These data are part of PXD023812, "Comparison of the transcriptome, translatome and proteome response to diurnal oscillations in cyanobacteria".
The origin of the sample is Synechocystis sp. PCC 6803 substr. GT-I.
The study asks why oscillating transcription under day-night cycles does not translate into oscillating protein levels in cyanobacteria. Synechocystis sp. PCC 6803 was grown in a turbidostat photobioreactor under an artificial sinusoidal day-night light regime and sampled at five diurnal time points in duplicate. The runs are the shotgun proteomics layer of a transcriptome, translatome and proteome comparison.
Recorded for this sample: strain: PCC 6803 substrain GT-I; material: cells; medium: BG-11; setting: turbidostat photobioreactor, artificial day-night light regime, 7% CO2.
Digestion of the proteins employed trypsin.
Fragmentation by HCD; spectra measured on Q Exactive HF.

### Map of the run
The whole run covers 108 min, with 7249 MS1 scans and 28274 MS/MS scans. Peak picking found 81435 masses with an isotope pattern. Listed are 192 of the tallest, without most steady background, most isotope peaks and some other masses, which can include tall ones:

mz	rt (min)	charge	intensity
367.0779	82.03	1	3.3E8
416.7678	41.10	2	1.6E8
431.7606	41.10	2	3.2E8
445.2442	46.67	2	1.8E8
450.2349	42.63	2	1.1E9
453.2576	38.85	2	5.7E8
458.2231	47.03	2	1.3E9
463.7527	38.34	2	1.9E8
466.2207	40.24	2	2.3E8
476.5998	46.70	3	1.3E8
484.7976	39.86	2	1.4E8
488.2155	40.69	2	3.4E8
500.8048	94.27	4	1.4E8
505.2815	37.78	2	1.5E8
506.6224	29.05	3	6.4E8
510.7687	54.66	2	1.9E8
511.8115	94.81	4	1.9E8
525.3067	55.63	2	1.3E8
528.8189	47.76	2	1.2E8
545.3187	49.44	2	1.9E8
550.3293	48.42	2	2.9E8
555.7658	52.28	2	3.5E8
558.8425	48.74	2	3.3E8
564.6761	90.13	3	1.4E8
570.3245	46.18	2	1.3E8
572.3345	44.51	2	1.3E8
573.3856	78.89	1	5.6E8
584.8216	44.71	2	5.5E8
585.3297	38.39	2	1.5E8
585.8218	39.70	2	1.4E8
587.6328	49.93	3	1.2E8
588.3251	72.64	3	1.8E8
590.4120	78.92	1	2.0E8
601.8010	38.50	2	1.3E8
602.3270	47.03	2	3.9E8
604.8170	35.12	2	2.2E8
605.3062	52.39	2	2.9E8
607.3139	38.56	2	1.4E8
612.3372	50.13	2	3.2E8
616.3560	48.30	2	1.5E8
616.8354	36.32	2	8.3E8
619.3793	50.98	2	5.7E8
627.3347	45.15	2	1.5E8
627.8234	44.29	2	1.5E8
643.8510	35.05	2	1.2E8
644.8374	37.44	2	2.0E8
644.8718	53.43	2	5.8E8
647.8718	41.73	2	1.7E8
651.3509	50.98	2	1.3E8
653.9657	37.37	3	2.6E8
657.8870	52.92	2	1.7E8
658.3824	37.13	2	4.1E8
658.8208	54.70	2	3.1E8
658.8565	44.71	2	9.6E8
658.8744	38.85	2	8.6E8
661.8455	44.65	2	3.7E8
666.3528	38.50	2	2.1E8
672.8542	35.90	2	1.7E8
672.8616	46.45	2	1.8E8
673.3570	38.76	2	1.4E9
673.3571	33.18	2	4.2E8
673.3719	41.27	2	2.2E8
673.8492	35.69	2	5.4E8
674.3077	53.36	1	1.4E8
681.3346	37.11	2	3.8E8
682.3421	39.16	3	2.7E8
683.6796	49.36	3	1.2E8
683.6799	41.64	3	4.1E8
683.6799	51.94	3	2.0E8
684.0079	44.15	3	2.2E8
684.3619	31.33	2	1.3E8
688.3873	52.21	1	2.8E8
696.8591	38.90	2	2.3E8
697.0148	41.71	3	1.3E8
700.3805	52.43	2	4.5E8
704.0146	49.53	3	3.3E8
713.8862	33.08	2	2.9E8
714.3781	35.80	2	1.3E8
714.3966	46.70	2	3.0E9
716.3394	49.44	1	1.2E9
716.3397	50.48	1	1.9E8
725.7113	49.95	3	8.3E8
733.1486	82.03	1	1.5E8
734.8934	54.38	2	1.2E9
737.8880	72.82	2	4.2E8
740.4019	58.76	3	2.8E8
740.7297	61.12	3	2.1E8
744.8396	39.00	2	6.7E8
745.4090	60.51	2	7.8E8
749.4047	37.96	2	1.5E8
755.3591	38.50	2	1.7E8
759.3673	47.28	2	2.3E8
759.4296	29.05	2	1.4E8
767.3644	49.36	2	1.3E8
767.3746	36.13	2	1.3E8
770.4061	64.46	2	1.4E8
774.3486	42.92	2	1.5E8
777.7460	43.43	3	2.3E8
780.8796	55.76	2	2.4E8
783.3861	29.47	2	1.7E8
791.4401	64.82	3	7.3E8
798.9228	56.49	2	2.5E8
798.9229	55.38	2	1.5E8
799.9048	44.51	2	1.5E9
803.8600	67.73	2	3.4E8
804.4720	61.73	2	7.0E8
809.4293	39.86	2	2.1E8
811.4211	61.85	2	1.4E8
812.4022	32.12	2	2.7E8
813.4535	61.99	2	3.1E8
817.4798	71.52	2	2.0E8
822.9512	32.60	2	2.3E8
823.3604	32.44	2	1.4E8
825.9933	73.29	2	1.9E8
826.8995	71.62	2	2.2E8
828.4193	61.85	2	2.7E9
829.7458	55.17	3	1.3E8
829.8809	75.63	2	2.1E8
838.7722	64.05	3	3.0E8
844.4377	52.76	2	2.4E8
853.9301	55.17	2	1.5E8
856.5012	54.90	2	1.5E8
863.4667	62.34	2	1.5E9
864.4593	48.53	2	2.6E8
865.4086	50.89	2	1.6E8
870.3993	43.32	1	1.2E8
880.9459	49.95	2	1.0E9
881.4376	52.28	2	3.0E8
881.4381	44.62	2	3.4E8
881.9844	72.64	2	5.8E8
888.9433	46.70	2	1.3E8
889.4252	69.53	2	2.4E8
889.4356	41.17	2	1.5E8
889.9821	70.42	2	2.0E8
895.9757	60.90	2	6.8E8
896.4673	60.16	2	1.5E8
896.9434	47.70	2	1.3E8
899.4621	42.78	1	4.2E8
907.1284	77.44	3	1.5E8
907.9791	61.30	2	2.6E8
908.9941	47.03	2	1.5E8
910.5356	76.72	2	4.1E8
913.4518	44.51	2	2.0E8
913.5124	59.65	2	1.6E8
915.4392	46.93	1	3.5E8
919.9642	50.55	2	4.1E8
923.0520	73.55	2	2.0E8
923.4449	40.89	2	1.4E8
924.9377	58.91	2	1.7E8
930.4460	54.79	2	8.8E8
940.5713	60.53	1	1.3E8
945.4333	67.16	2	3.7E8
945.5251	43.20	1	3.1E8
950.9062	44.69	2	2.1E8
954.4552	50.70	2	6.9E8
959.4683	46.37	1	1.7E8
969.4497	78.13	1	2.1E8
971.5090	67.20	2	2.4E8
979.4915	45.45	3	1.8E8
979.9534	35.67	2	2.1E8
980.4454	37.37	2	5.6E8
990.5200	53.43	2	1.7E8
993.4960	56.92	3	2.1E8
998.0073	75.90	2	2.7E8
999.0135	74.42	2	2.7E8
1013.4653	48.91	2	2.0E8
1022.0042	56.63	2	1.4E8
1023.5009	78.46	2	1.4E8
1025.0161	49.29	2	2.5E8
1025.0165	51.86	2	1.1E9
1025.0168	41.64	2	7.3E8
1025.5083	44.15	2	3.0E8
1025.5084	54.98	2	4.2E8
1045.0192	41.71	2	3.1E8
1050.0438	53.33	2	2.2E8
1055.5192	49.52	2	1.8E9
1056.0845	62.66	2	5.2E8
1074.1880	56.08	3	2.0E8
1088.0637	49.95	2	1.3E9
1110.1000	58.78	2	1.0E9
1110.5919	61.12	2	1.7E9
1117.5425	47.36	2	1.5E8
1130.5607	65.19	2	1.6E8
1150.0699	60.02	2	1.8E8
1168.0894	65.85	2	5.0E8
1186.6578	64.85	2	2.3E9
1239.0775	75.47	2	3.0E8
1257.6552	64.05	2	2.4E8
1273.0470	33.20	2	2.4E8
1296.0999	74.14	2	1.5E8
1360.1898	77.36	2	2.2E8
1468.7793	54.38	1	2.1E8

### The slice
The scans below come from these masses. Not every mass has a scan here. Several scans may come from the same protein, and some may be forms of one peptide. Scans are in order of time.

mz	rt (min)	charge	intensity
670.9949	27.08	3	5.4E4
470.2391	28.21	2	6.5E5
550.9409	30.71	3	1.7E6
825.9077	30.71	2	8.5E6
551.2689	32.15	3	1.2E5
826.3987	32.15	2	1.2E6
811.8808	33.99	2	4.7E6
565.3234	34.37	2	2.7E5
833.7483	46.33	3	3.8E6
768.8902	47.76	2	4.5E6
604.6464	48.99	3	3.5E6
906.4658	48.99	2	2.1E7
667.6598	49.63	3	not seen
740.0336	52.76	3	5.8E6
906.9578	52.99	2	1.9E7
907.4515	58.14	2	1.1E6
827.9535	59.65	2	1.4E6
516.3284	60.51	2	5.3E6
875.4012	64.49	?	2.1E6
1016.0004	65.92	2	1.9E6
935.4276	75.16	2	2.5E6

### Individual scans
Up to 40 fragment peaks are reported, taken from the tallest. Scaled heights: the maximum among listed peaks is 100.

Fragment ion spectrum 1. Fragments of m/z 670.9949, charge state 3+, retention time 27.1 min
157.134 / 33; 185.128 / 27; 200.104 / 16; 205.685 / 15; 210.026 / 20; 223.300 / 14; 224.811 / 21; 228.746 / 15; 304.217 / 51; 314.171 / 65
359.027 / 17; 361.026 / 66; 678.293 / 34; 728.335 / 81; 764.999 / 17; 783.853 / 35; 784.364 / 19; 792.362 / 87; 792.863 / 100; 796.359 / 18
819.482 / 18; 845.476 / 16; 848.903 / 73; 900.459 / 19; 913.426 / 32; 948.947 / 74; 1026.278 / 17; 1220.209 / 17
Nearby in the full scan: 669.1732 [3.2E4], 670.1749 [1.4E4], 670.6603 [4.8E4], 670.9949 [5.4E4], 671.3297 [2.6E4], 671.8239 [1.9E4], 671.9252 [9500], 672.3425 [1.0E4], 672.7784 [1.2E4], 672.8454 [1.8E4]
Best match: IAEIQGEYSDRPQQGYR at M+1
Match confidence: good, 90%
Lower-ranked matches: none
Source protein: CRISPR-associated helicase Cas3 (slr7010, Q6ZEI8)
Interpreted peaks:
157.134 / 33 = a2+; 185.128 / 27 = b2+; 200.104 / 16 = unassigned; 205.685 / 15 = unassigned; 210.026 / 20 = unassigned; 223.300 / 14 = unassigned; 224.811 / 21 = unassigned; 228.746 / 15 = unassigned; 304.217 / 51 = unassigned; 314.171 / 65 = b3+
359.027 / 17 = unassigned; 361.026 / 66 = unassigned; 678.293 / 34 = unassigned; 728.335 / 81 = y12++; 764.999 / 17 = unassigned; 783.853 / 35 = y13-NH3++; 784.364 / 19 = unassigned; 792.362 / 87 = y13++; 792.863 / 100 = y13++ isotope; 796.359 / 18 = unassigned
819.482 / 18 = unassigned; 845.476 / 16 = unassigned; 848.903 / 73 = y14++; 900.459 / 19 = unassigned; 913.426 / 32 = y15++; 948.947 / 74 = y16++; 1026.278 / 17 = unassigned; 1220.209 / 17 = unassigned

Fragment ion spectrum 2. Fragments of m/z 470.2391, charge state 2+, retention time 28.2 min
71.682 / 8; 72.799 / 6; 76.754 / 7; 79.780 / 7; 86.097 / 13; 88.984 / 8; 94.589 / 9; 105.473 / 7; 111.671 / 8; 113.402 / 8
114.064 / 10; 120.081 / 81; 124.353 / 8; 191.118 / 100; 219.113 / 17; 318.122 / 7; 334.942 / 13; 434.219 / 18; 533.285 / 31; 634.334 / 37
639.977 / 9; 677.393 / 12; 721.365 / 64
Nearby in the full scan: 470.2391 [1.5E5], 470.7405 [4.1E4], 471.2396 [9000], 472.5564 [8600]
Best match: AFSTVVC[Carbamidomethyl]R
Match confidence: firm, 99%
Lower-ranked matches: none
Source protein: General secretion pathway protein G (hofG, P73704)
Interpreted peaks:
71.682 / 8 = unassigned; 72.799 / 6 = unassigned; 76.754 / 7 = unassigned; 79.780 / 7 = unassigned; 86.097 / 13 = unassigned; 88.984 / 8 = unassigned; 94.589 / 9 = unassigned; 105.473 / 7 = unassigned; 111.671 / 8 = unassigned; 113.402 / 8 = unassigned
114.064 / 10 = unassigned; 120.081 / 81 = immonium F; 124.353 / 8 = unassigned; 191.118 / 100 = a2+; 219.113 / 17 = b2+; 318.122 / 7 = y2-NH3+; 334.942 / 13 = unassigned; 434.219 / 18 = y3+; 533.285 / 31 = y4+; 634.334 / 37 = y5+
639.977 / 9 = unassigned; 677.393 / 12 = unassigned; 721.365 / 64 = y6+

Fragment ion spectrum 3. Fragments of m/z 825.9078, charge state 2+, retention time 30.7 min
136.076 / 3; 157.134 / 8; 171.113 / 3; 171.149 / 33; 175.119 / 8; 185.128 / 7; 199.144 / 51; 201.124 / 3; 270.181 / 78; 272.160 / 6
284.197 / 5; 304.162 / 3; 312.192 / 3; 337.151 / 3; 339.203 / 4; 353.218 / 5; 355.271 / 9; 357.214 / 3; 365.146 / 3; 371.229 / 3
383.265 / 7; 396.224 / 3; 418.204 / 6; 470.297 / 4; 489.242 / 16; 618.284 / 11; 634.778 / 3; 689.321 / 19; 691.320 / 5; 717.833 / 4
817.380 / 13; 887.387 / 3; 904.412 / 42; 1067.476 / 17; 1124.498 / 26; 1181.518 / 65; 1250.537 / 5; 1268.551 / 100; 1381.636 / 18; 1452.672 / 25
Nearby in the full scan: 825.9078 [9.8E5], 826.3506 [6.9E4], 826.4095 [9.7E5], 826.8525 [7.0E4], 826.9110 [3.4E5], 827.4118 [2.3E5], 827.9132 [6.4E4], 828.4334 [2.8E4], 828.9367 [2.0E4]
Best match: VVALSGGYSQAEANER
Match confidence: firm, 99%
Lower-ranked matches: none
Source protein: Fructose-bisphosphate aldolase class 1 (fda, P74309)
Interpreted peaks:
136.076 / 3 = immonium Y; 157.134 / 8 = int AL-CO; 171.113 / 3 = int VA; 171.149 / 33 = a2+; 175.119 / 8 = y1+; 185.128 / 7 = int AL; 199.144 / 51 = b2+; 201.124 / 3 = int LS; 270.181 / 78 = b3+; 272.160 / 6 = int ALS
284.197 / 5 = int VAL; 304.162 / 3 = y2+; 312.192 / 3 = unassigned; 337.151 / 3 = unassigned; 339.203 / 4 = unassigned; 353.218 / 5 = unassigned; 355.271 / 9 = a4+; 357.214 / 3 = unassigned; 365.146 / 3 = int SGGY; 371.229 / 3 = int VALS
383.265 / 7 = b4+; 396.224 / 3 = unassigned; 418.204 / 6 = y3+; 470.297 / 4 = b5+; 489.242 / 16 = y4+; 618.284 / 11 = y5+; 634.778 / 3 = y12++; 689.321 / 19 = y6+; 691.320 / 5 = y13++; 717.833 / 4 = y14-H2O++
817.380 / 13 = y7+; 887.387 / 3 = y8-NH3+; 904.412 / 42 = y8+; 1067.476 / 17 = y9+; 1124.498 / 26 = y10+; 1181.518 / 65 = y11+; 1250.537 / 5 = y12-H2O+; 1268.551 / 100 = y12+; 1381.636 / 18 = y13+; 1452.672 / 25 = y14+

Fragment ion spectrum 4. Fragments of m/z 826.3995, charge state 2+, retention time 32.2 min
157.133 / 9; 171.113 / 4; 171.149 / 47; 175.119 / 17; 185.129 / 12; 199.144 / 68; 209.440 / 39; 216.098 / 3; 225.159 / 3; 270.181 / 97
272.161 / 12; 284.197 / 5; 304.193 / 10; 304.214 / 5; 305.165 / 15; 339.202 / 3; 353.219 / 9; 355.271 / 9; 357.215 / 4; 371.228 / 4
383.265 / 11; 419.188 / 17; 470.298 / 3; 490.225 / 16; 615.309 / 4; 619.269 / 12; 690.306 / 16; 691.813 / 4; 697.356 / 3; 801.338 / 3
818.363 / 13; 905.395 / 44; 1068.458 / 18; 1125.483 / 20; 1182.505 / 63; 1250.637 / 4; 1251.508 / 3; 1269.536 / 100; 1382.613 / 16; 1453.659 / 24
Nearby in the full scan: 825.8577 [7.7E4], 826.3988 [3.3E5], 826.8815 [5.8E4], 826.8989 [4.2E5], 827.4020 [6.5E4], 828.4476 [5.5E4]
Relative to scan 3, the neutral mass is about 0.98 Da heavier. Recurring here: scan 3's b2+, b3+, b4+, b5+ and y1+. Moved by the same mass: that scan's y3+ to 419.188, y4+ to 490.225, y5+ to 619.269, y6+ to 690.306, y7+ to 818.363.
Best match: VVALSGGYSQAEAN[Deamidated]ER
Match confidence: good, 90%
Lower-ranked matches: none
Source protein: Fructose-bisphosphate aldolase class 1 (fda, P74309)
Interpreted peaks:
157.133 / 9 = int AL-CO; 171.113 / 4 = int VA; 171.149 / 47 = a2+; 175.119 / 17 = y1+; 185.129 / 12 = int AL; 199.144 / 68 = b2+; 209.440 / 39 = unassigned; 216.098 / 3 = int SQ; 225.159 / 3 = unassigned; 270.181 / 97 = b3+
272.161 / 12 = int ALS; 284.197 / 5 = int VAL; 304.193 / 10 = unassigned; 304.214 / 5 = unassigned; 305.165 / 15 = unassigned; 339.202 / 3 = unassigned; 353.219 / 9 = unassigned; 355.271 / 9 = a4+; 357.215 / 4 = unassigned; 371.228 / 4 = int VALS
383.265 / 11 = b4+; 419.188 / 17 = y3+; 470.298 / 3 = b5+; 490.225 / 16 = y4+; 615.309 / 4 = unassigned; 619.269 / 12 = y5+; 690.306 / 16 = y6+; 691.813 / 4 = y13++; 697.356 / 3 = unassigned; 801.338 / 3 = y7-NH3+
818.363 / 13 = y7+; 905.395 / 44 = y8+; 1068.458 / 18 = y9+; 1125.483 / 20 = y10+; 1182.505 / 63 = y11+; 1250.637 / 4 = unassigned; 1251.508 / 3 = unassigned; 1269.536 / 100 = y12+; 1382.613 / 16 = y13+; 1453.659 / 24 = y14+

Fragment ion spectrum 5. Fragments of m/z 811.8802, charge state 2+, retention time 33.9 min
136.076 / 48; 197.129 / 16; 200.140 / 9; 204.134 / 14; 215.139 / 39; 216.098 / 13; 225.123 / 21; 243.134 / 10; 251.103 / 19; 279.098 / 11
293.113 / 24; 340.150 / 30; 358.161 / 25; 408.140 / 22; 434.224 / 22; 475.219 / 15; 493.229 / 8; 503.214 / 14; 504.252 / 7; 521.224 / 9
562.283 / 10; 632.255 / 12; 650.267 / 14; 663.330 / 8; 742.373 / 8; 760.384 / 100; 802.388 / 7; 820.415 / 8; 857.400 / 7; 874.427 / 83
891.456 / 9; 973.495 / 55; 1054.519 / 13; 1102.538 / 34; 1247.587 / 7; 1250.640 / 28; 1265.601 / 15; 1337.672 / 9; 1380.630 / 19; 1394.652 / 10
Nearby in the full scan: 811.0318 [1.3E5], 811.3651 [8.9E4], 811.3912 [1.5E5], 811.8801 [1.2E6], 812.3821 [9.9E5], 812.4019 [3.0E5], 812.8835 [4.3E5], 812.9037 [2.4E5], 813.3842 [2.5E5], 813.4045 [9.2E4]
Best match: ELDYEVNPTQTEGK
Match confidence: firm, 99%
Lower-ranked matches: none
Source protein: Photosystem II assembly factor Ycf39 (ycf39, P74429)
Interpreted peaks:
136.076 / 48 = immonium Y; 197.129 / 16 = unassigned; 200.140 / 9 = unassigned; 204.134 / 14 = y2+; 215.139 / 39 = a2+; 216.098 / 13 = unassigned; 225.123 / 21 = b2-H2O+; 243.134 / 10 = b2+; 251.103 / 19 = int DY-CO; 279.098 / 11 = int DY
293.113 / 24 = int YE; 340.150 / 30 = b3-H2O+; 358.161 / 25 = b3+; 408.140 / 22 = int DYE; 434.224 / 22 = y4+; 475.219 / 15 = unassigned; 493.229 / 8 = a4+; 503.214 / 14 = b4-H2O+; 504.252 / 7 = unassigned; 521.224 / 9 = b4+
562.283 / 10 = y5+; 632.255 / 12 = b5-H2O+; 650.267 / 14 = b5+; 663.330 / 8 = y6+; 742.373 / 8 = y7-H2O+; 760.384 / 100 = y7+; 802.388 / 7 = unassigned; 820.415 / 8 = unassigned; 857.400 / 7 = y8-NH3+; 874.427 / 83 = y8+
891.456 / 9 = unassigned; 973.495 / 55 = y9+; 1054.519 / 13 = unassigned; 1102.538 / 34 = y10+; 1247.587 / 7 = y11-H2O+; 1250.640 / 28 = unassigned; 1265.601 / 15 = y11+; 1337.672 / 9 = unassigned; 1380.630 / 19 = y12+; 1394.652 / 10 = unassigned
Looks chimeric with: NTASPVYAGSTAESLR (2+, m/z 812.40): b2+ 216.098, y8+ 820.415, y9+ 891.456, y10+ 1054.519, y12+ 1250.640, y13+ 1337.672

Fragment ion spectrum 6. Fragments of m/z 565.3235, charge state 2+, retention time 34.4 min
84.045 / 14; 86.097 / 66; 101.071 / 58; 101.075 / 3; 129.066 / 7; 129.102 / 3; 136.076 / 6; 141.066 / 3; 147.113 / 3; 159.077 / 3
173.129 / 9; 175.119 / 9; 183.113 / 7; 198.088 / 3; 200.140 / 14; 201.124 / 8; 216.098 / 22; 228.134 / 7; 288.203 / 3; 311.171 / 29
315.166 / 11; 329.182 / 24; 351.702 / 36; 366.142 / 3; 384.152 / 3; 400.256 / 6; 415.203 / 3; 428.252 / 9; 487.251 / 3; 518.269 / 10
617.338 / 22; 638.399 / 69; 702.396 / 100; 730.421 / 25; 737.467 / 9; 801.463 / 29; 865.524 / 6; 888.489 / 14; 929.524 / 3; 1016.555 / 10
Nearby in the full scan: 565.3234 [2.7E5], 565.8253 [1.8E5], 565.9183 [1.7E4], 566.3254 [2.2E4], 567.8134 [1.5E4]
Best match: ISQVPM[Oxidation]AVLR
Match confidence: firm, 99%
Lower-ranked matches: none
Source protein: Photosystem II assembly factor Ycf39 (ycf39, P74429)
Interpreted peaks:
84.045 / 14 = immonium Q-NH3; 86.097 / 66 = immonium L/I; 101.071 / 58 = immonium Q; 101.075 / 3 = unassigned; 129.066 / 7 = unassigned; 129.102 / 3 = unassigned; 136.076 / 6 = unassigned; 141.066 / 3 = unassigned; 147.113 / 3 = unassigned; 159.077 / 3 = unassigned
173.129 / 9 = a2+; 175.119 / 9 = y1+; 183.113 / 7 = b2-H2O+; 198.088 / 3 = int SQ-H2O; 200.140 / 14 = int QV-CO; 201.124 / 8 = b2+; 216.098 / 22 = int SQ; 228.134 / 7 = int QV; 288.203 / 3 = y2+; 311.171 / 29 = b3-H2O+
315.166 / 11 = int SQV; 329.182 / 24 = b3+; 351.702 / 36 = y6++; 366.142 / 3 = unassigned; 384.152 / 3 = unassigned; 400.256 / 6 = a4+; 415.203 / 3 = int VPM[Oxidation]A; 428.252 / 9 = b4+; 487.251 / 3 = unassigned; 518.269 / 10 = unassigned
617.338 / 22 = unassigned; 638.399 / 69 = y6-CH4SO+; 702.396 / 100 = y6+; 730.421 / 25 = unassigned; 737.467 / 9 = y7-CH4SO+; 801.463 / 29 = y7+; 865.524 / 6 = y8-CH4SO+; 888.489 / 14 = unassigned; 929.524 / 3 = y8+; 1016.555 / 10 = y9+

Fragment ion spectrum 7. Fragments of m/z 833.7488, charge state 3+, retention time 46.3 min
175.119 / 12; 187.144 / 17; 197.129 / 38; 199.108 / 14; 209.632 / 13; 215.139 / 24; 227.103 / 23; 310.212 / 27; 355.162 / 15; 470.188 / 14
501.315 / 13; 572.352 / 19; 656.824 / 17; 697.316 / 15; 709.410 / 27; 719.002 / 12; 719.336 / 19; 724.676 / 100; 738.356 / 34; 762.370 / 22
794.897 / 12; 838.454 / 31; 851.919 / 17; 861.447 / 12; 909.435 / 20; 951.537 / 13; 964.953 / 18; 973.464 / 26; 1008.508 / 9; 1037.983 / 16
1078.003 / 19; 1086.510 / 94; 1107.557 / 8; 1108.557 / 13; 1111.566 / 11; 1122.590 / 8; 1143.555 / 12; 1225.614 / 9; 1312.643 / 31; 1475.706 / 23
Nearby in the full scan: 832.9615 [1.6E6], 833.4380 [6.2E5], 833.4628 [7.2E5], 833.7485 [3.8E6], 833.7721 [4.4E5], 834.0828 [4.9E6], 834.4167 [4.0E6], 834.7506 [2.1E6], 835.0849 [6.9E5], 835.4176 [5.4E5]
Best match: LTLPEQDNLYSNC[Carbamidomethyl]IEHANVLR
Match confidence: firm, 99%
Lower-ranked matches: none
Source protein: Fructose-bisphosphate aldolase class 1 (fda, P74309)
Interpreted peaks:
175.119 / 12 = y1+; 187.144 / 17 = a2+; 197.129 / 38 = b2-H2O+; 199.108 / 14 = int PE-CO; 209.632 / 13 = unassigned; 215.139 / 24 = b2+; 227.103 / 23 = int PE; 310.212 / 27 = b3-H2O+; 355.162 / 15 = int PEQ; 470.188 / 14 = int PEQD
501.315 / 13 = y4+; 572.352 / 19 = y5+; 656.824 / 17 = y11++; 697.316 / 15 = int PEQDNL; 709.410 / 27 = y6+; 719.002 / 12 = unassigned; 719.336 / 19 = unassigned; 724.676 / 100 = y18+++; 738.356 / 34 = y12++; 762.370 / 22 = y19+++
794.897 / 12 = y13++; 838.454 / 31 = y7+; 851.919 / 17 = y14++; 861.447 / 12 = unassigned; 909.435 / 20 = y15++; 951.537 / 13 = y8+; 964.953 / 18 = y16-NH3++; 973.464 / 26 = y16++; 1008.508 / 9 = unassigned; 1037.983 / 16 = y17++
1078.003 / 19 = y18-NH3++; 1086.510 / 94 = y18++; 1107.557 / 8 = unassigned; 1108.557 / 13 = unassigned; 1111.566 / 11 = y9+; 1122.590 / 8 = unassigned; 1143.555 / 12 = unassigned; 1225.614 / 9 = y10+; 1312.643 / 31 = y11+; 1475.706 / 23 = y12+

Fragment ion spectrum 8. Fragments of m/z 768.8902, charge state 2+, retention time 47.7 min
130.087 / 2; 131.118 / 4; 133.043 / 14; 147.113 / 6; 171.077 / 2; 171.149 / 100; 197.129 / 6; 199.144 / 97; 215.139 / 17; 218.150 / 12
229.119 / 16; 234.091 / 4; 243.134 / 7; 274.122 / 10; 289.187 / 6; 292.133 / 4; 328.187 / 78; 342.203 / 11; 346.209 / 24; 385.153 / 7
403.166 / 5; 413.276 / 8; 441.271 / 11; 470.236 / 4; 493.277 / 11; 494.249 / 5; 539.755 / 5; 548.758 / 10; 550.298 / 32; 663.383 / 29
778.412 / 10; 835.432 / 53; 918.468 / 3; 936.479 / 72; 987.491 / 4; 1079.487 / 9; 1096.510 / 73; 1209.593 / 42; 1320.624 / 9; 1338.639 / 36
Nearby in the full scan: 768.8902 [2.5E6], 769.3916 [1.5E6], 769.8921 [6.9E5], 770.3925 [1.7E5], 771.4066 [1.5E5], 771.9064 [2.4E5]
Best match: VVELC[Carbamidomethyl]TGDLGFGAAK
Match confidence: firm, 99%
Lower-ranked matches: none
Source protein: Serine--tRNA ligase (serS, P73201)
Interpreted peaks:
130.087 / 2 = y1-NH3+; 131.118 / 4 = unassigned; 133.043 / 14 = immonium C(cam); 147.113 / 6 = y1+; 171.077 / 2 = unassigned; 171.149 / 100 = a2+; 197.129 / 6 = unassigned; 199.144 / 97 = b2+; 215.139 / 17 = int EL-CO; 218.150 / 12 = y2+
229.119 / 16 = int VE; 234.091 / 4 = unassigned; 243.134 / 7 = int EL; 274.122 / 10 = int LC[Carbamidomethyl]; 289.187 / 6 = y3+; 292.133 / 4 = unassigned; 328.187 / 78 = b3+; 342.203 / 11 = int VEL; 346.209 / 24 = y4+; 385.153 / 7 = int ELC[Carbamidomethyl]-H2O
403.166 / 5 = int ELC[Carbamidomethyl]; 413.276 / 8 = a4+; 441.271 / 11 = b4+; 470.236 / 4 = unassigned; 493.277 / 11 = y5+; 494.249 / 5 = unassigned; 539.755 / 5 = y11-H2O++; 548.758 / 10 = y11++; 550.298 / 32 = y6+; 663.383 / 29 = y7+
778.412 / 10 = y8+; 835.432 / 53 = y9+; 918.468 / 3 = y10-H2O+; 936.479 / 72 = y10+; 987.491 / 4 = b9+; 1079.487 / 9 = y11-NH3+; 1096.510 / 73 = y11+; 1209.593 / 42 = y12+; 1320.624 / 9 = y13-H2O+; 1338.639 / 36 = y13+

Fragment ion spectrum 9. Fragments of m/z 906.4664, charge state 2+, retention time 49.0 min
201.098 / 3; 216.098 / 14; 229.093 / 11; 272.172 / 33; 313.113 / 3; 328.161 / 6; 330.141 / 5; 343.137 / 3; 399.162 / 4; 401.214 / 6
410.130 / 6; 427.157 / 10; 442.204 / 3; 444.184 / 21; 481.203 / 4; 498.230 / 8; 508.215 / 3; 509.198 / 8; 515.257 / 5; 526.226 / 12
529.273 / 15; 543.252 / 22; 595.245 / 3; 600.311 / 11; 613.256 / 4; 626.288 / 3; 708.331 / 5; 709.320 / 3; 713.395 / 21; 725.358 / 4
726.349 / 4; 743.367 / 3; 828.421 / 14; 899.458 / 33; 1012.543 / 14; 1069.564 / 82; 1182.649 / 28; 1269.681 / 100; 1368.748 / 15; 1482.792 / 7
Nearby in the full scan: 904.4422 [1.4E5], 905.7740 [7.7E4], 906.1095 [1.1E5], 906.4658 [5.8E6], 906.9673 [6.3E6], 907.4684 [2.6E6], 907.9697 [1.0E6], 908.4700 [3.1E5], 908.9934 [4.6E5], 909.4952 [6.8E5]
Best match: TNNNVSLGLADLAGAEPR
Match confidence: firm, 99%
Lower-ranked matches: none
Source protein: Photosystem II extrinsic protein V (psbV, Q55013)
Interpreted peaks:
201.098 / 3 = int NN-CO; 216.098 / 14 = b2+; 229.093 / 11 = int NN; 272.172 / 33 = y2+; 313.113 / 3 = b3-NH3+; 328.161 / 6 = int NNV; 330.141 / 5 = b3+; 343.137 / 3 = int NNN; 399.162 / 4 = unassigned; 401.214 / 6 = y3+
410.130 / 6 = unassigned; 427.157 / 10 = b4-NH3+; 442.204 / 3 = int NNNV; 444.184 / 21 = b4+; 481.203 / 4 = unassigned; 498.230 / 8 = unassigned; 508.215 / 3 = unassigned; 509.198 / 8 = unassigned; 515.257 / 5 = a5+; 526.226 / 12 = b5-NH3+
529.273 / 15 = y5+; 543.252 / 22 = b5+; 595.245 / 3 = unassigned; 600.311 / 11 = y6+; 613.256 / 4 = b6-NH3+; 626.288 / 3 = unassigned; 708.331 / 5 = unassigned; 709.320 / 3 = unassigned; 713.395 / 21 = y7+; 725.358 / 4 = b7-H2O+
726.349 / 4 = b7-NH3+; 743.367 / 3 = b7+; 828.421 / 14 = y8+; 899.458 / 33 = y9+; 1012.543 / 14 = y10+; 1069.564 / 82 = y11+; 1182.649 / 28 = y12+; 1269.681 / 100 = y13+; 1368.748 / 15 = y14+; 1482.792 / 7 = y15+

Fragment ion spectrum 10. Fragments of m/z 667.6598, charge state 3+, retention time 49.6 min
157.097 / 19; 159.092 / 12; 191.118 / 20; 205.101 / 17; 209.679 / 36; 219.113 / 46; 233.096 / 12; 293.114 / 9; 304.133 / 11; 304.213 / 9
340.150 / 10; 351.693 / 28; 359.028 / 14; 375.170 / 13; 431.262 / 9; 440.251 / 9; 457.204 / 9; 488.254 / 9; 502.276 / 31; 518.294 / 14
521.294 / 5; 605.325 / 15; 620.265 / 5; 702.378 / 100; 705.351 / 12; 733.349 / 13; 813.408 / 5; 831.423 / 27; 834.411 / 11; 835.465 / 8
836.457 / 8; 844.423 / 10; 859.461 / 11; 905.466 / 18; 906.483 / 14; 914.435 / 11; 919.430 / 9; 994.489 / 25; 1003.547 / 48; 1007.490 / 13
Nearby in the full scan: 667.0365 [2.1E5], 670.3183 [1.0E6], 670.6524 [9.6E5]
Best match: TMAAILENYYEPSSGQVK
Match confidence: firm, 99%
Lower-ranked matches: none
Source protein: Serine--tRNA ligase (serS, P73201)
Interpreted peaks:
157.097 / 19 = unassigned; 159.092 / 12 = unassigned; 191.118 / 20 = unassigned; 205.101 / 17 = a2+; 209.679 / 36 = unassigned; 219.113 / 46 = unassigned; 233.096 / 12 = b2+; 293.114 / 9 = int YE; 304.133 / 11 = b3+; 304.213 / 9 = unassigned
340.150 / 10 = unassigned; 351.693 / 28 = y7++; 359.028 / 14 = unassigned; 375.170 / 13 = b4+; 431.262 / 9 = y4+; 440.251 / 9 = unassigned; 457.204 / 9 = int PSSGQ; 488.254 / 9 = b5+; 502.276 / 31 = unassigned; 518.294 / 14 = y5+
521.294 / 5 = unassigned; 605.325 / 15 = y6+; 620.265 / 5 = unassigned; 702.378 / 100 = y7+; 705.351 / 12 = unassigned; 733.349 / 13 = unassigned; 813.408 / 5 = y8-H2O+; 831.423 / 27 = y8+; 834.411 / 11 = unassigned; 835.465 / 8 = unassigned
836.457 / 8 = unassigned; 844.423 / 10 = b8+; 859.461 / 11 = unassigned; 905.466 / 18 = unassigned; 906.483 / 14 = unassigned; 914.435 / 11 = unassigned; 919.430 / 9 = unassigned; 994.489 / 25 = y9+; 1003.547 / 48 = unassigned; 1007.490 / 13 = b9+

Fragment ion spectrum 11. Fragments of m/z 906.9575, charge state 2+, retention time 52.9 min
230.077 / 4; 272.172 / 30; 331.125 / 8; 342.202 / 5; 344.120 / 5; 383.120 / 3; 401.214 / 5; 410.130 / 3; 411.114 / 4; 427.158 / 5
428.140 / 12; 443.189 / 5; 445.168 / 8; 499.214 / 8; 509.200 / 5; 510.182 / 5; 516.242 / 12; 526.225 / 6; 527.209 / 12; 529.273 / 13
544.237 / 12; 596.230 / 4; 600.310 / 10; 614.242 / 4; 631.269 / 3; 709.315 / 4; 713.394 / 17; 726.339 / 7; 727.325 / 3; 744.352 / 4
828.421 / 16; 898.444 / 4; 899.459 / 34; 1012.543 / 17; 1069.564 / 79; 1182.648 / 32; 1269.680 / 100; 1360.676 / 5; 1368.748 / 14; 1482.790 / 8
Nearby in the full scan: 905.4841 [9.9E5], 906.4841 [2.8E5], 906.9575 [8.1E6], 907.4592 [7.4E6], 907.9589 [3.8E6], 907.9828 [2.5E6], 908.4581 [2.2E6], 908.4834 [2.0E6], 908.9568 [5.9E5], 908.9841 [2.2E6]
Compared with scan 9, the neutral mass is about 0.98 Da heavier. Recurring here: that scan's y8+, y9+, y10+, y11+, y12+, y13+, y14+ and y15+. Moved by the same mass: that scan's b3+ to 331.125, b4+ to 445.168, b5+ to 544.237, b7+ to 744.352.
Best match: TN[Deamidated]NNVSLGLADLAGAEPR
Match confidence: fair, 70%
Lower-ranked matches: TNN[Deamidated]NVSLGLADLAGAEPR (speculative, 30%)
The peaks do not settle the modification site.
Source protein: Photosystem II extrinsic protein V (psbV, Q55013)
Interpreted peaks (best match):
230.077 / 4 = int N[Deamidated]N; 272.172 / 30 = y2+; 331.125 / 8 = b3+; 342.202 / 5 = unassigned; 344.120 / 5 = int N[Deamidated]NN; 383.120 / 3 = unassigned; 401.214 / 5 = y3+; 410.130 / 3 = unassigned; 411.114 / 4 = unassigned; 427.158 / 5 = b4-H2O+
428.140 / 12 = b4-NH3+; 443.189 / 5 = int N[Deamidated]NNV; 445.168 / 8 = b4+; 499.214 / 8 = unassigned; 509.200 / 5 = unassigned; 510.182 / 5 = unassigned; 516.242 / 12 = a5+; 526.225 / 6 = b5-H2O+; 527.209 / 12 = b5-NH3+; 529.273 / 13 = y5+
544.237 / 12 = b5+; 596.230 / 4 = unassigned; 600.310 / 10 = y6+; 614.242 / 4 = b6-NH3+; 631.269 / 3 = b6+; 709.315 / 4 = unassigned; 713.394 / 17 = y7+; 726.339 / 7 = b7-H2O+; 727.325 / 3 = b7-NH3+; 744.352 / 4 = b7+
828.421 / 16 = y8+; 898.444 / 4 = parent-NH3++; 899.459 / 34 = y9+; 1012.543 / 17 = y10+; 1069.564 / 79 = y11+; 1182.648 / 32 = y12+; 1269.680 / 100 = y13+; 1360.676 / 5 = unassigned; 1368.748 / 14 = y14+; 1482.790 / 8 = y15+

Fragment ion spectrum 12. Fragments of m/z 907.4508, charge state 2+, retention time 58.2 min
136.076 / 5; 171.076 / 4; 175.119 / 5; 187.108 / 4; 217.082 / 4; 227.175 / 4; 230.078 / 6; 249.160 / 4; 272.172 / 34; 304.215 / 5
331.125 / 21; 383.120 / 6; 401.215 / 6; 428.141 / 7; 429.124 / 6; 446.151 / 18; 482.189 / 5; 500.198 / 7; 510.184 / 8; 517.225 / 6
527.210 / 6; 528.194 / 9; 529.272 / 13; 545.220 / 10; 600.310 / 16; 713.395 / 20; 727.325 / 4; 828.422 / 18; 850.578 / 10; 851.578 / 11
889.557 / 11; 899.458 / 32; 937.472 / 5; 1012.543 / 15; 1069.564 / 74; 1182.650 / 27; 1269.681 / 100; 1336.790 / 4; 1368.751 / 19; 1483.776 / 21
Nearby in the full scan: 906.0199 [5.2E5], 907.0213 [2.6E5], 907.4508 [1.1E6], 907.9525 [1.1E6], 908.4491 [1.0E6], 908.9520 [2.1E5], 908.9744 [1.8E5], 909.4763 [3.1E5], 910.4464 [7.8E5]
Against scan 9, the neutral mass is about 1.97 Da heavier. Recurring here: that scan's y7+, y8+, y9+, y10+, y11+, y12+, y13+ and y14+. Moved by the same mass: scan 9's b4+ to 446.151, b5+ to 545.220.
Best match: TN[Deamidated]NN[Deamidated]VSLGLADLAGAEPR
Match confidence: good, 90%
Lower-ranked matches: none
Source protein: Photosystem II extrinsic protein V (psbV, Q55013)
Interpreted peaks:
136.076 / 5 = unassigned; 171.076 / 4 = unassigned; 175.119 / 5 = y1+; 187.108 / 4 = int VS; 217.082 / 4 = b2+; 227.175 / 4 = unassigned; 230.078 / 6 = int N[Deamidated]N; 249.160 / 4 = unassigned; 272.172 / 34 = y2+; 304.215 / 5 = unassigned
331.125 / 21 = b3+; 383.120 / 6 = unassigned; 401.215 / 6 = y3+; 428.141 / 7 = b4-H2O+; 429.124 / 6 = b4-NH3+; 446.151 / 18 = b4+; 482.189 / 5 = unassigned; 500.198 / 7 = unassigned; 510.184 / 8 = unassigned; 517.225 / 6 = a5+
527.210 / 6 = b5-H2O+; 528.194 / 9 = b5-NH3+; 529.272 / 13 = y5+; 545.220 / 10 = b5+; 600.310 / 16 = y6+; 713.395 / 20 = y7+; 727.325 / 4 = b7-H2O+; 828.422 / 18 = y8+; 850.578 / 10 = unassigned; 851.578 / 11 = unassigned
889.557 / 11 = unassigned; 899.458 / 32 = y9+; 937.472 / 5 = unassigned; 1012.543 / 15 = y10+; 1069.564 / 74 = y11+; 1182.650 / 27 = y12+; 1269.681 / 100 = y13+; 1336.790 / 4 = unassigned; 1368.751 / 19 = y14+; 1483.776 / 21 = y15+

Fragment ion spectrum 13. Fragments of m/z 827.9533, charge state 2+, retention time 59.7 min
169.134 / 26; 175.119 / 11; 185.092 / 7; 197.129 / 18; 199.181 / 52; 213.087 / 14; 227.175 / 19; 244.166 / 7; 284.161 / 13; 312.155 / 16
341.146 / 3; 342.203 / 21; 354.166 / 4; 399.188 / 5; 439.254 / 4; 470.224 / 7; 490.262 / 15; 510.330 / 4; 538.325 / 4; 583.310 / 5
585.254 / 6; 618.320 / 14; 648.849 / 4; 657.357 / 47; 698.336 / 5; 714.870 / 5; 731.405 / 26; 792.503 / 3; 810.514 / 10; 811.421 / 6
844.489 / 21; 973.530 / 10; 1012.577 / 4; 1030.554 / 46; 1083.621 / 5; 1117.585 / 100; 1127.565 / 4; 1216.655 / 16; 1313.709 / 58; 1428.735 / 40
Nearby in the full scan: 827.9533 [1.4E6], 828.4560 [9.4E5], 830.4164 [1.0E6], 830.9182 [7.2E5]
Best match: LIDPVSGEILQSLDR
Match confidence: firm, 99%
Lower-ranked matches: none
Source protein: UvrABC system protein B (uvrB, Q55170)
Interpreted peaks:
169.134 / 26 = int PV-CO; 175.119 / 11 = y1+; 185.092 / 7 = int DP-CO; 197.129 / 18 = int PV; 199.181 / 52 = a2+; 213.087 / 14 = int DP; 227.175 / 19 = b2+; 244.166 / 7 = unassigned; 284.161 / 13 = int PVS; 312.155 / 16 = int DPV
341.146 / 3 = unassigned; 342.203 / 21 = b3+; 354.166 / 4 = unassigned; 399.188 / 5 = int DPVS; 439.254 / 4 = b4+; 470.224 / 7 = int PVSGE; 490.262 / 15 = y4+; 510.330 / 4 = a5+; 538.325 / 4 = b5+; 583.310 / 5 = int PVSGEI
585.254 / 6 = unassigned; 618.320 / 14 = y5+; 648.849 / 4 = y12-NH3++; 657.357 / 47 = y12++; 698.336 / 5 = unassigned; 714.870 / 5 = y13++; 731.405 / 26 = y6+; 792.503 / 3 = unassigned; 810.514 / 10 = unassigned; 811.421 / 6 = b8+
844.489 / 21 = y7+; 973.530 / 10 = y8+; 1012.577 / 4 = unassigned; 1030.554 / 46 = y9+; 1083.621 / 5 = unassigned; 1117.585 / 100 = y10+; 1127.565 / 4 = unassigned; 1216.655 / 16 = y11+; 1313.709 / 58 = y12+; 1428.735 / 40 = y13+

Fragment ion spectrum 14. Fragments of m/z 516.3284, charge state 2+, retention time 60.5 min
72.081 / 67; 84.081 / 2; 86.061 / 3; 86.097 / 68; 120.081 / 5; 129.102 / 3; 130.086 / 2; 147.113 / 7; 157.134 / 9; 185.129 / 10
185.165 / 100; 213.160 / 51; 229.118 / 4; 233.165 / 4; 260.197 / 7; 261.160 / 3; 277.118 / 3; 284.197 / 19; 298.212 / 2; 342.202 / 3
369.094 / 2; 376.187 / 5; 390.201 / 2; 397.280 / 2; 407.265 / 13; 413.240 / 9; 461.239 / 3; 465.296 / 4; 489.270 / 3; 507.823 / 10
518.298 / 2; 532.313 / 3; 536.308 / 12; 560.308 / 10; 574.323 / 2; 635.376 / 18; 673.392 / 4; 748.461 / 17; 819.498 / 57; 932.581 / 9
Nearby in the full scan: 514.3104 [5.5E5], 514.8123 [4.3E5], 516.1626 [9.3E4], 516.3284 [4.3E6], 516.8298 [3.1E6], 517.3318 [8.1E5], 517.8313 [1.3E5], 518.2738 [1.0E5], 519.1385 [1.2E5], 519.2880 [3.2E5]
Best match: unidentified

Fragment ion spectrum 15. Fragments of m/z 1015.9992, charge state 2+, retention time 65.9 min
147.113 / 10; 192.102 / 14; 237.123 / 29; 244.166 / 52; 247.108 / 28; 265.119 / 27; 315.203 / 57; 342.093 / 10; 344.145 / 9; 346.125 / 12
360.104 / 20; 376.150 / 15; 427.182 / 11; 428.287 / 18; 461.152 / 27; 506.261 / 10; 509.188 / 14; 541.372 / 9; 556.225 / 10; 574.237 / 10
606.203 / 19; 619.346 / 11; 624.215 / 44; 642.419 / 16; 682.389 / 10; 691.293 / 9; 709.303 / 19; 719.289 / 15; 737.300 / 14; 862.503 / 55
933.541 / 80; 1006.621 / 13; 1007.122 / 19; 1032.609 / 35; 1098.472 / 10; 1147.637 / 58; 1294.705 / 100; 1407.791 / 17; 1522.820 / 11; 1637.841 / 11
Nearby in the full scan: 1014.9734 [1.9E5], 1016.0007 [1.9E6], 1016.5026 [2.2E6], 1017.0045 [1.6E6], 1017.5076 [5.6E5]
Best match: YTEDDIFDVAGYTLIAPK
Match confidence: firm, 99%
Lower-ranked matches: none
Source protein: Photosystem II extrinsic protein V (psbV, Q55013)
Interpreted peaks:
147.113 / 10 = y1+; 192.102 / 14 = unassigned; 237.123 / 29 = a2+; 244.166 / 52 = y2+; 247.108 / 28 = b2-H2O+; 265.119 / 27 = b2+; 315.203 / 57 = y3+; 342.093 / 10 = int EDD-H2O; 344.145 / 9 = int DDI; 346.125 / 12 = int TED
360.104 / 20 = int EDD; 376.150 / 15 = b3-H2O+; 427.182 / 11 = unassigned; 428.287 / 18 = y4+; 461.152 / 27 = int TEDD; 506.261 / 10 = unassigned; 509.188 / 14 = b4+; 541.372 / 9 = y5+; 556.225 / 10 = unassigned; 574.237 / 10 = unassigned
606.203 / 19 = b5-H2O+; 619.346 / 11 = unassigned; 624.215 / 44 = b5+; 642.419 / 16 = y6+; 682.389 / 10 = unassigned; 691.293 / 9 = unassigned; 709.303 / 19 = a6+; 719.289 / 15 = b6-H2O+; 737.300 / 14 = b6+; 862.503 / 55 = y8+
933.541 / 80 = y9+; 1006.621 / 13 = unassigned; 1007.122 / 19 = unassigned; 1032.609 / 35 = y10+; 1098.472 / 10 = b9+; 1147.637 / 58 = y11+; 1294.705 / 100 = y12+; 1407.791 / 17 = y13+; 1522.820 / 11 = y14+; 1637.841 / 11 = y15+

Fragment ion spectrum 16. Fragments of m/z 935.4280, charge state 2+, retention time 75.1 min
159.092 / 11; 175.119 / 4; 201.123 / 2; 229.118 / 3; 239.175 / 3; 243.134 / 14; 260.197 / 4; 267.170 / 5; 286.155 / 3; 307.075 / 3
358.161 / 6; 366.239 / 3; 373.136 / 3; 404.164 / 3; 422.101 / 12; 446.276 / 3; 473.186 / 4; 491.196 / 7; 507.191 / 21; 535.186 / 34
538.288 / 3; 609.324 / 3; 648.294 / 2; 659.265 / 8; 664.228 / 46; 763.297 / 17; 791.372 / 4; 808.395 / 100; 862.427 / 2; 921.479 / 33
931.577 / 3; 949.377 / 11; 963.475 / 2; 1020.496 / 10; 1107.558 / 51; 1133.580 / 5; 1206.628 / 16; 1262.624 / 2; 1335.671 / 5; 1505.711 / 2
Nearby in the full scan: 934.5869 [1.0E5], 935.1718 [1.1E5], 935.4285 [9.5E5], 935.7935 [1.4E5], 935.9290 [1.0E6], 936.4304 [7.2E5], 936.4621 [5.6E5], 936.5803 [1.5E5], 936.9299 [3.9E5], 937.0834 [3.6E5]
Best match: C[Pyro-carbamidomethyl]YDLEVWLPSANTYR
Match confidence: fair, 75%
Lower-ranked matches: none
Source protein: Serine--tRNA ligase (serS, P73201), if the peptide is right
Interpreted peaks:
159.092 / 11 = immonium W; 175.119 / 4 = y1+; 201.123 / 2 = int DL-CO; 229.118 / 3 = int DL; 239.175 / 3 = unassigned; 243.134 / 14 = int LE; 260.197 / 4 = unassigned; 267.170 / 5 = unassigned; 286.155 / 3 = int VW; 307.075 / 3 = b2+
358.161 / 6 = int DLE; 366.239 / 3 = unassigned; 373.136 / 3 = unassigned; 404.164 / 3 = unassigned; 422.101 / 12 = b3+; 446.276 / 3 = unassigned; 473.186 / 4 = unassigned; 491.196 / 7 = unassigned; 507.191 / 21 = a4+; 535.186 / 34 = b4+
538.288 / 3 = unassigned; 609.324 / 3 = unassigned; 648.294 / 2 = unassigned; 659.265 / 8 = unassigned; 664.228 / 46 = b5+; 763.297 / 17 = b6+; 791.372 / 4 = y7-NH3+; 808.395 / 100 = y7+; 862.427 / 2 = unassigned; 921.479 / 33 = y8+
931.577 / 3 = unassigned; 949.377 / 11 = b7+; 963.475 / 2 = unassigned; 1020.496 / 10 = unassigned; 1107.558 / 51 = y9+; 1133.580 / 5 = unassigned; 1206.628 / 16 = y10+; 1262.624 / 2 = unassigned; 1335.671 / 5 = y11+; 1505.711 / 2 = unassigned

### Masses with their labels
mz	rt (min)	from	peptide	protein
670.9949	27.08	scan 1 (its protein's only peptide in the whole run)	IAEIQGEYSDRPQQGYR at M+1	CRISPR-associated helicase Cas3 (Q6ZEI8) (rests on one peptide)
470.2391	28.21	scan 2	AFSTVVC[Carbamidomethyl]R	hofG
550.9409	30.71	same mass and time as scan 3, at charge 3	VVALSGGYSQAEANER	fda
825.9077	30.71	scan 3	VVALSGGYSQAEANER	fda
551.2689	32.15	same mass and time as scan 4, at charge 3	VVALSGGYSQAEAN[Deamidated]ER	fda
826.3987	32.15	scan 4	VVALSGGYSQAEAN[Deamidated]ER	fda
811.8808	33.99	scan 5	ELDYEVNPTQTEGK	ycf39
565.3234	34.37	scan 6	ISQVPM[Oxidation]AVLR	ycf39
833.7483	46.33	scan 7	LTLPEQDNLYSNC[Carbamidomethyl]IEHANVLR	fda
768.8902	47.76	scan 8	VVELC[Carbamidomethyl]TGDLGFGAAK	serS
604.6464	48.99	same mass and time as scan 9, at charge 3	TNNNVSLGLADLAGAEPR	psbV
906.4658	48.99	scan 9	TNNNVSLGLADLAGAEPR	psbV
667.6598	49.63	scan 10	TMAAILENYYEPSSGQVK	serS
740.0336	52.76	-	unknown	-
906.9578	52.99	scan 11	TN[Deamidated]NNVSLGLADLAGAEPR (site uncertain)	psbV
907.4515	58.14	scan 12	TN[Deamidated]NN[Deamidated]VSLGLADLAGAEPR	psbV
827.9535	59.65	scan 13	LIDPVSGEILQSLDR	uvrB
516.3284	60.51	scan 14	unknown	-
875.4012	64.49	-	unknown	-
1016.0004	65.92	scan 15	YTEDDIFDVAGYTLIAPK	psbV
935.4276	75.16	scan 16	C[Pyro-carbamidomethyl]YDLEVWLPSANTYR (uncertain)	serS, if the peptide is right

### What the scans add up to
- Scans 3, 4 and 7: 2 peptides of Fructose-bisphosphate aldolase class 1 (fda, P74309). These scans cover residues 219-255 of its 300 residues.
- Scans 5 and 6: 2 peptides of Photosystem II assembly factor Ycf39 (ycf39, P74429). These scans cover residues 227-236 and 305-318 of its 326 residues.
- Scans 8 and 10: 2 peptides of Serine--tRNA ligase (serS, P73201). These scans cover residues 326-340 and 399-416 of its 430 residues. Scan 16 may belong here too.
- Scans 9, 11, 12 and 15: 2 peptides of Photosystem II extrinsic protein V (psbV, Q55013). These scans cover residues 73-90 and 132-149 of its 160 residues.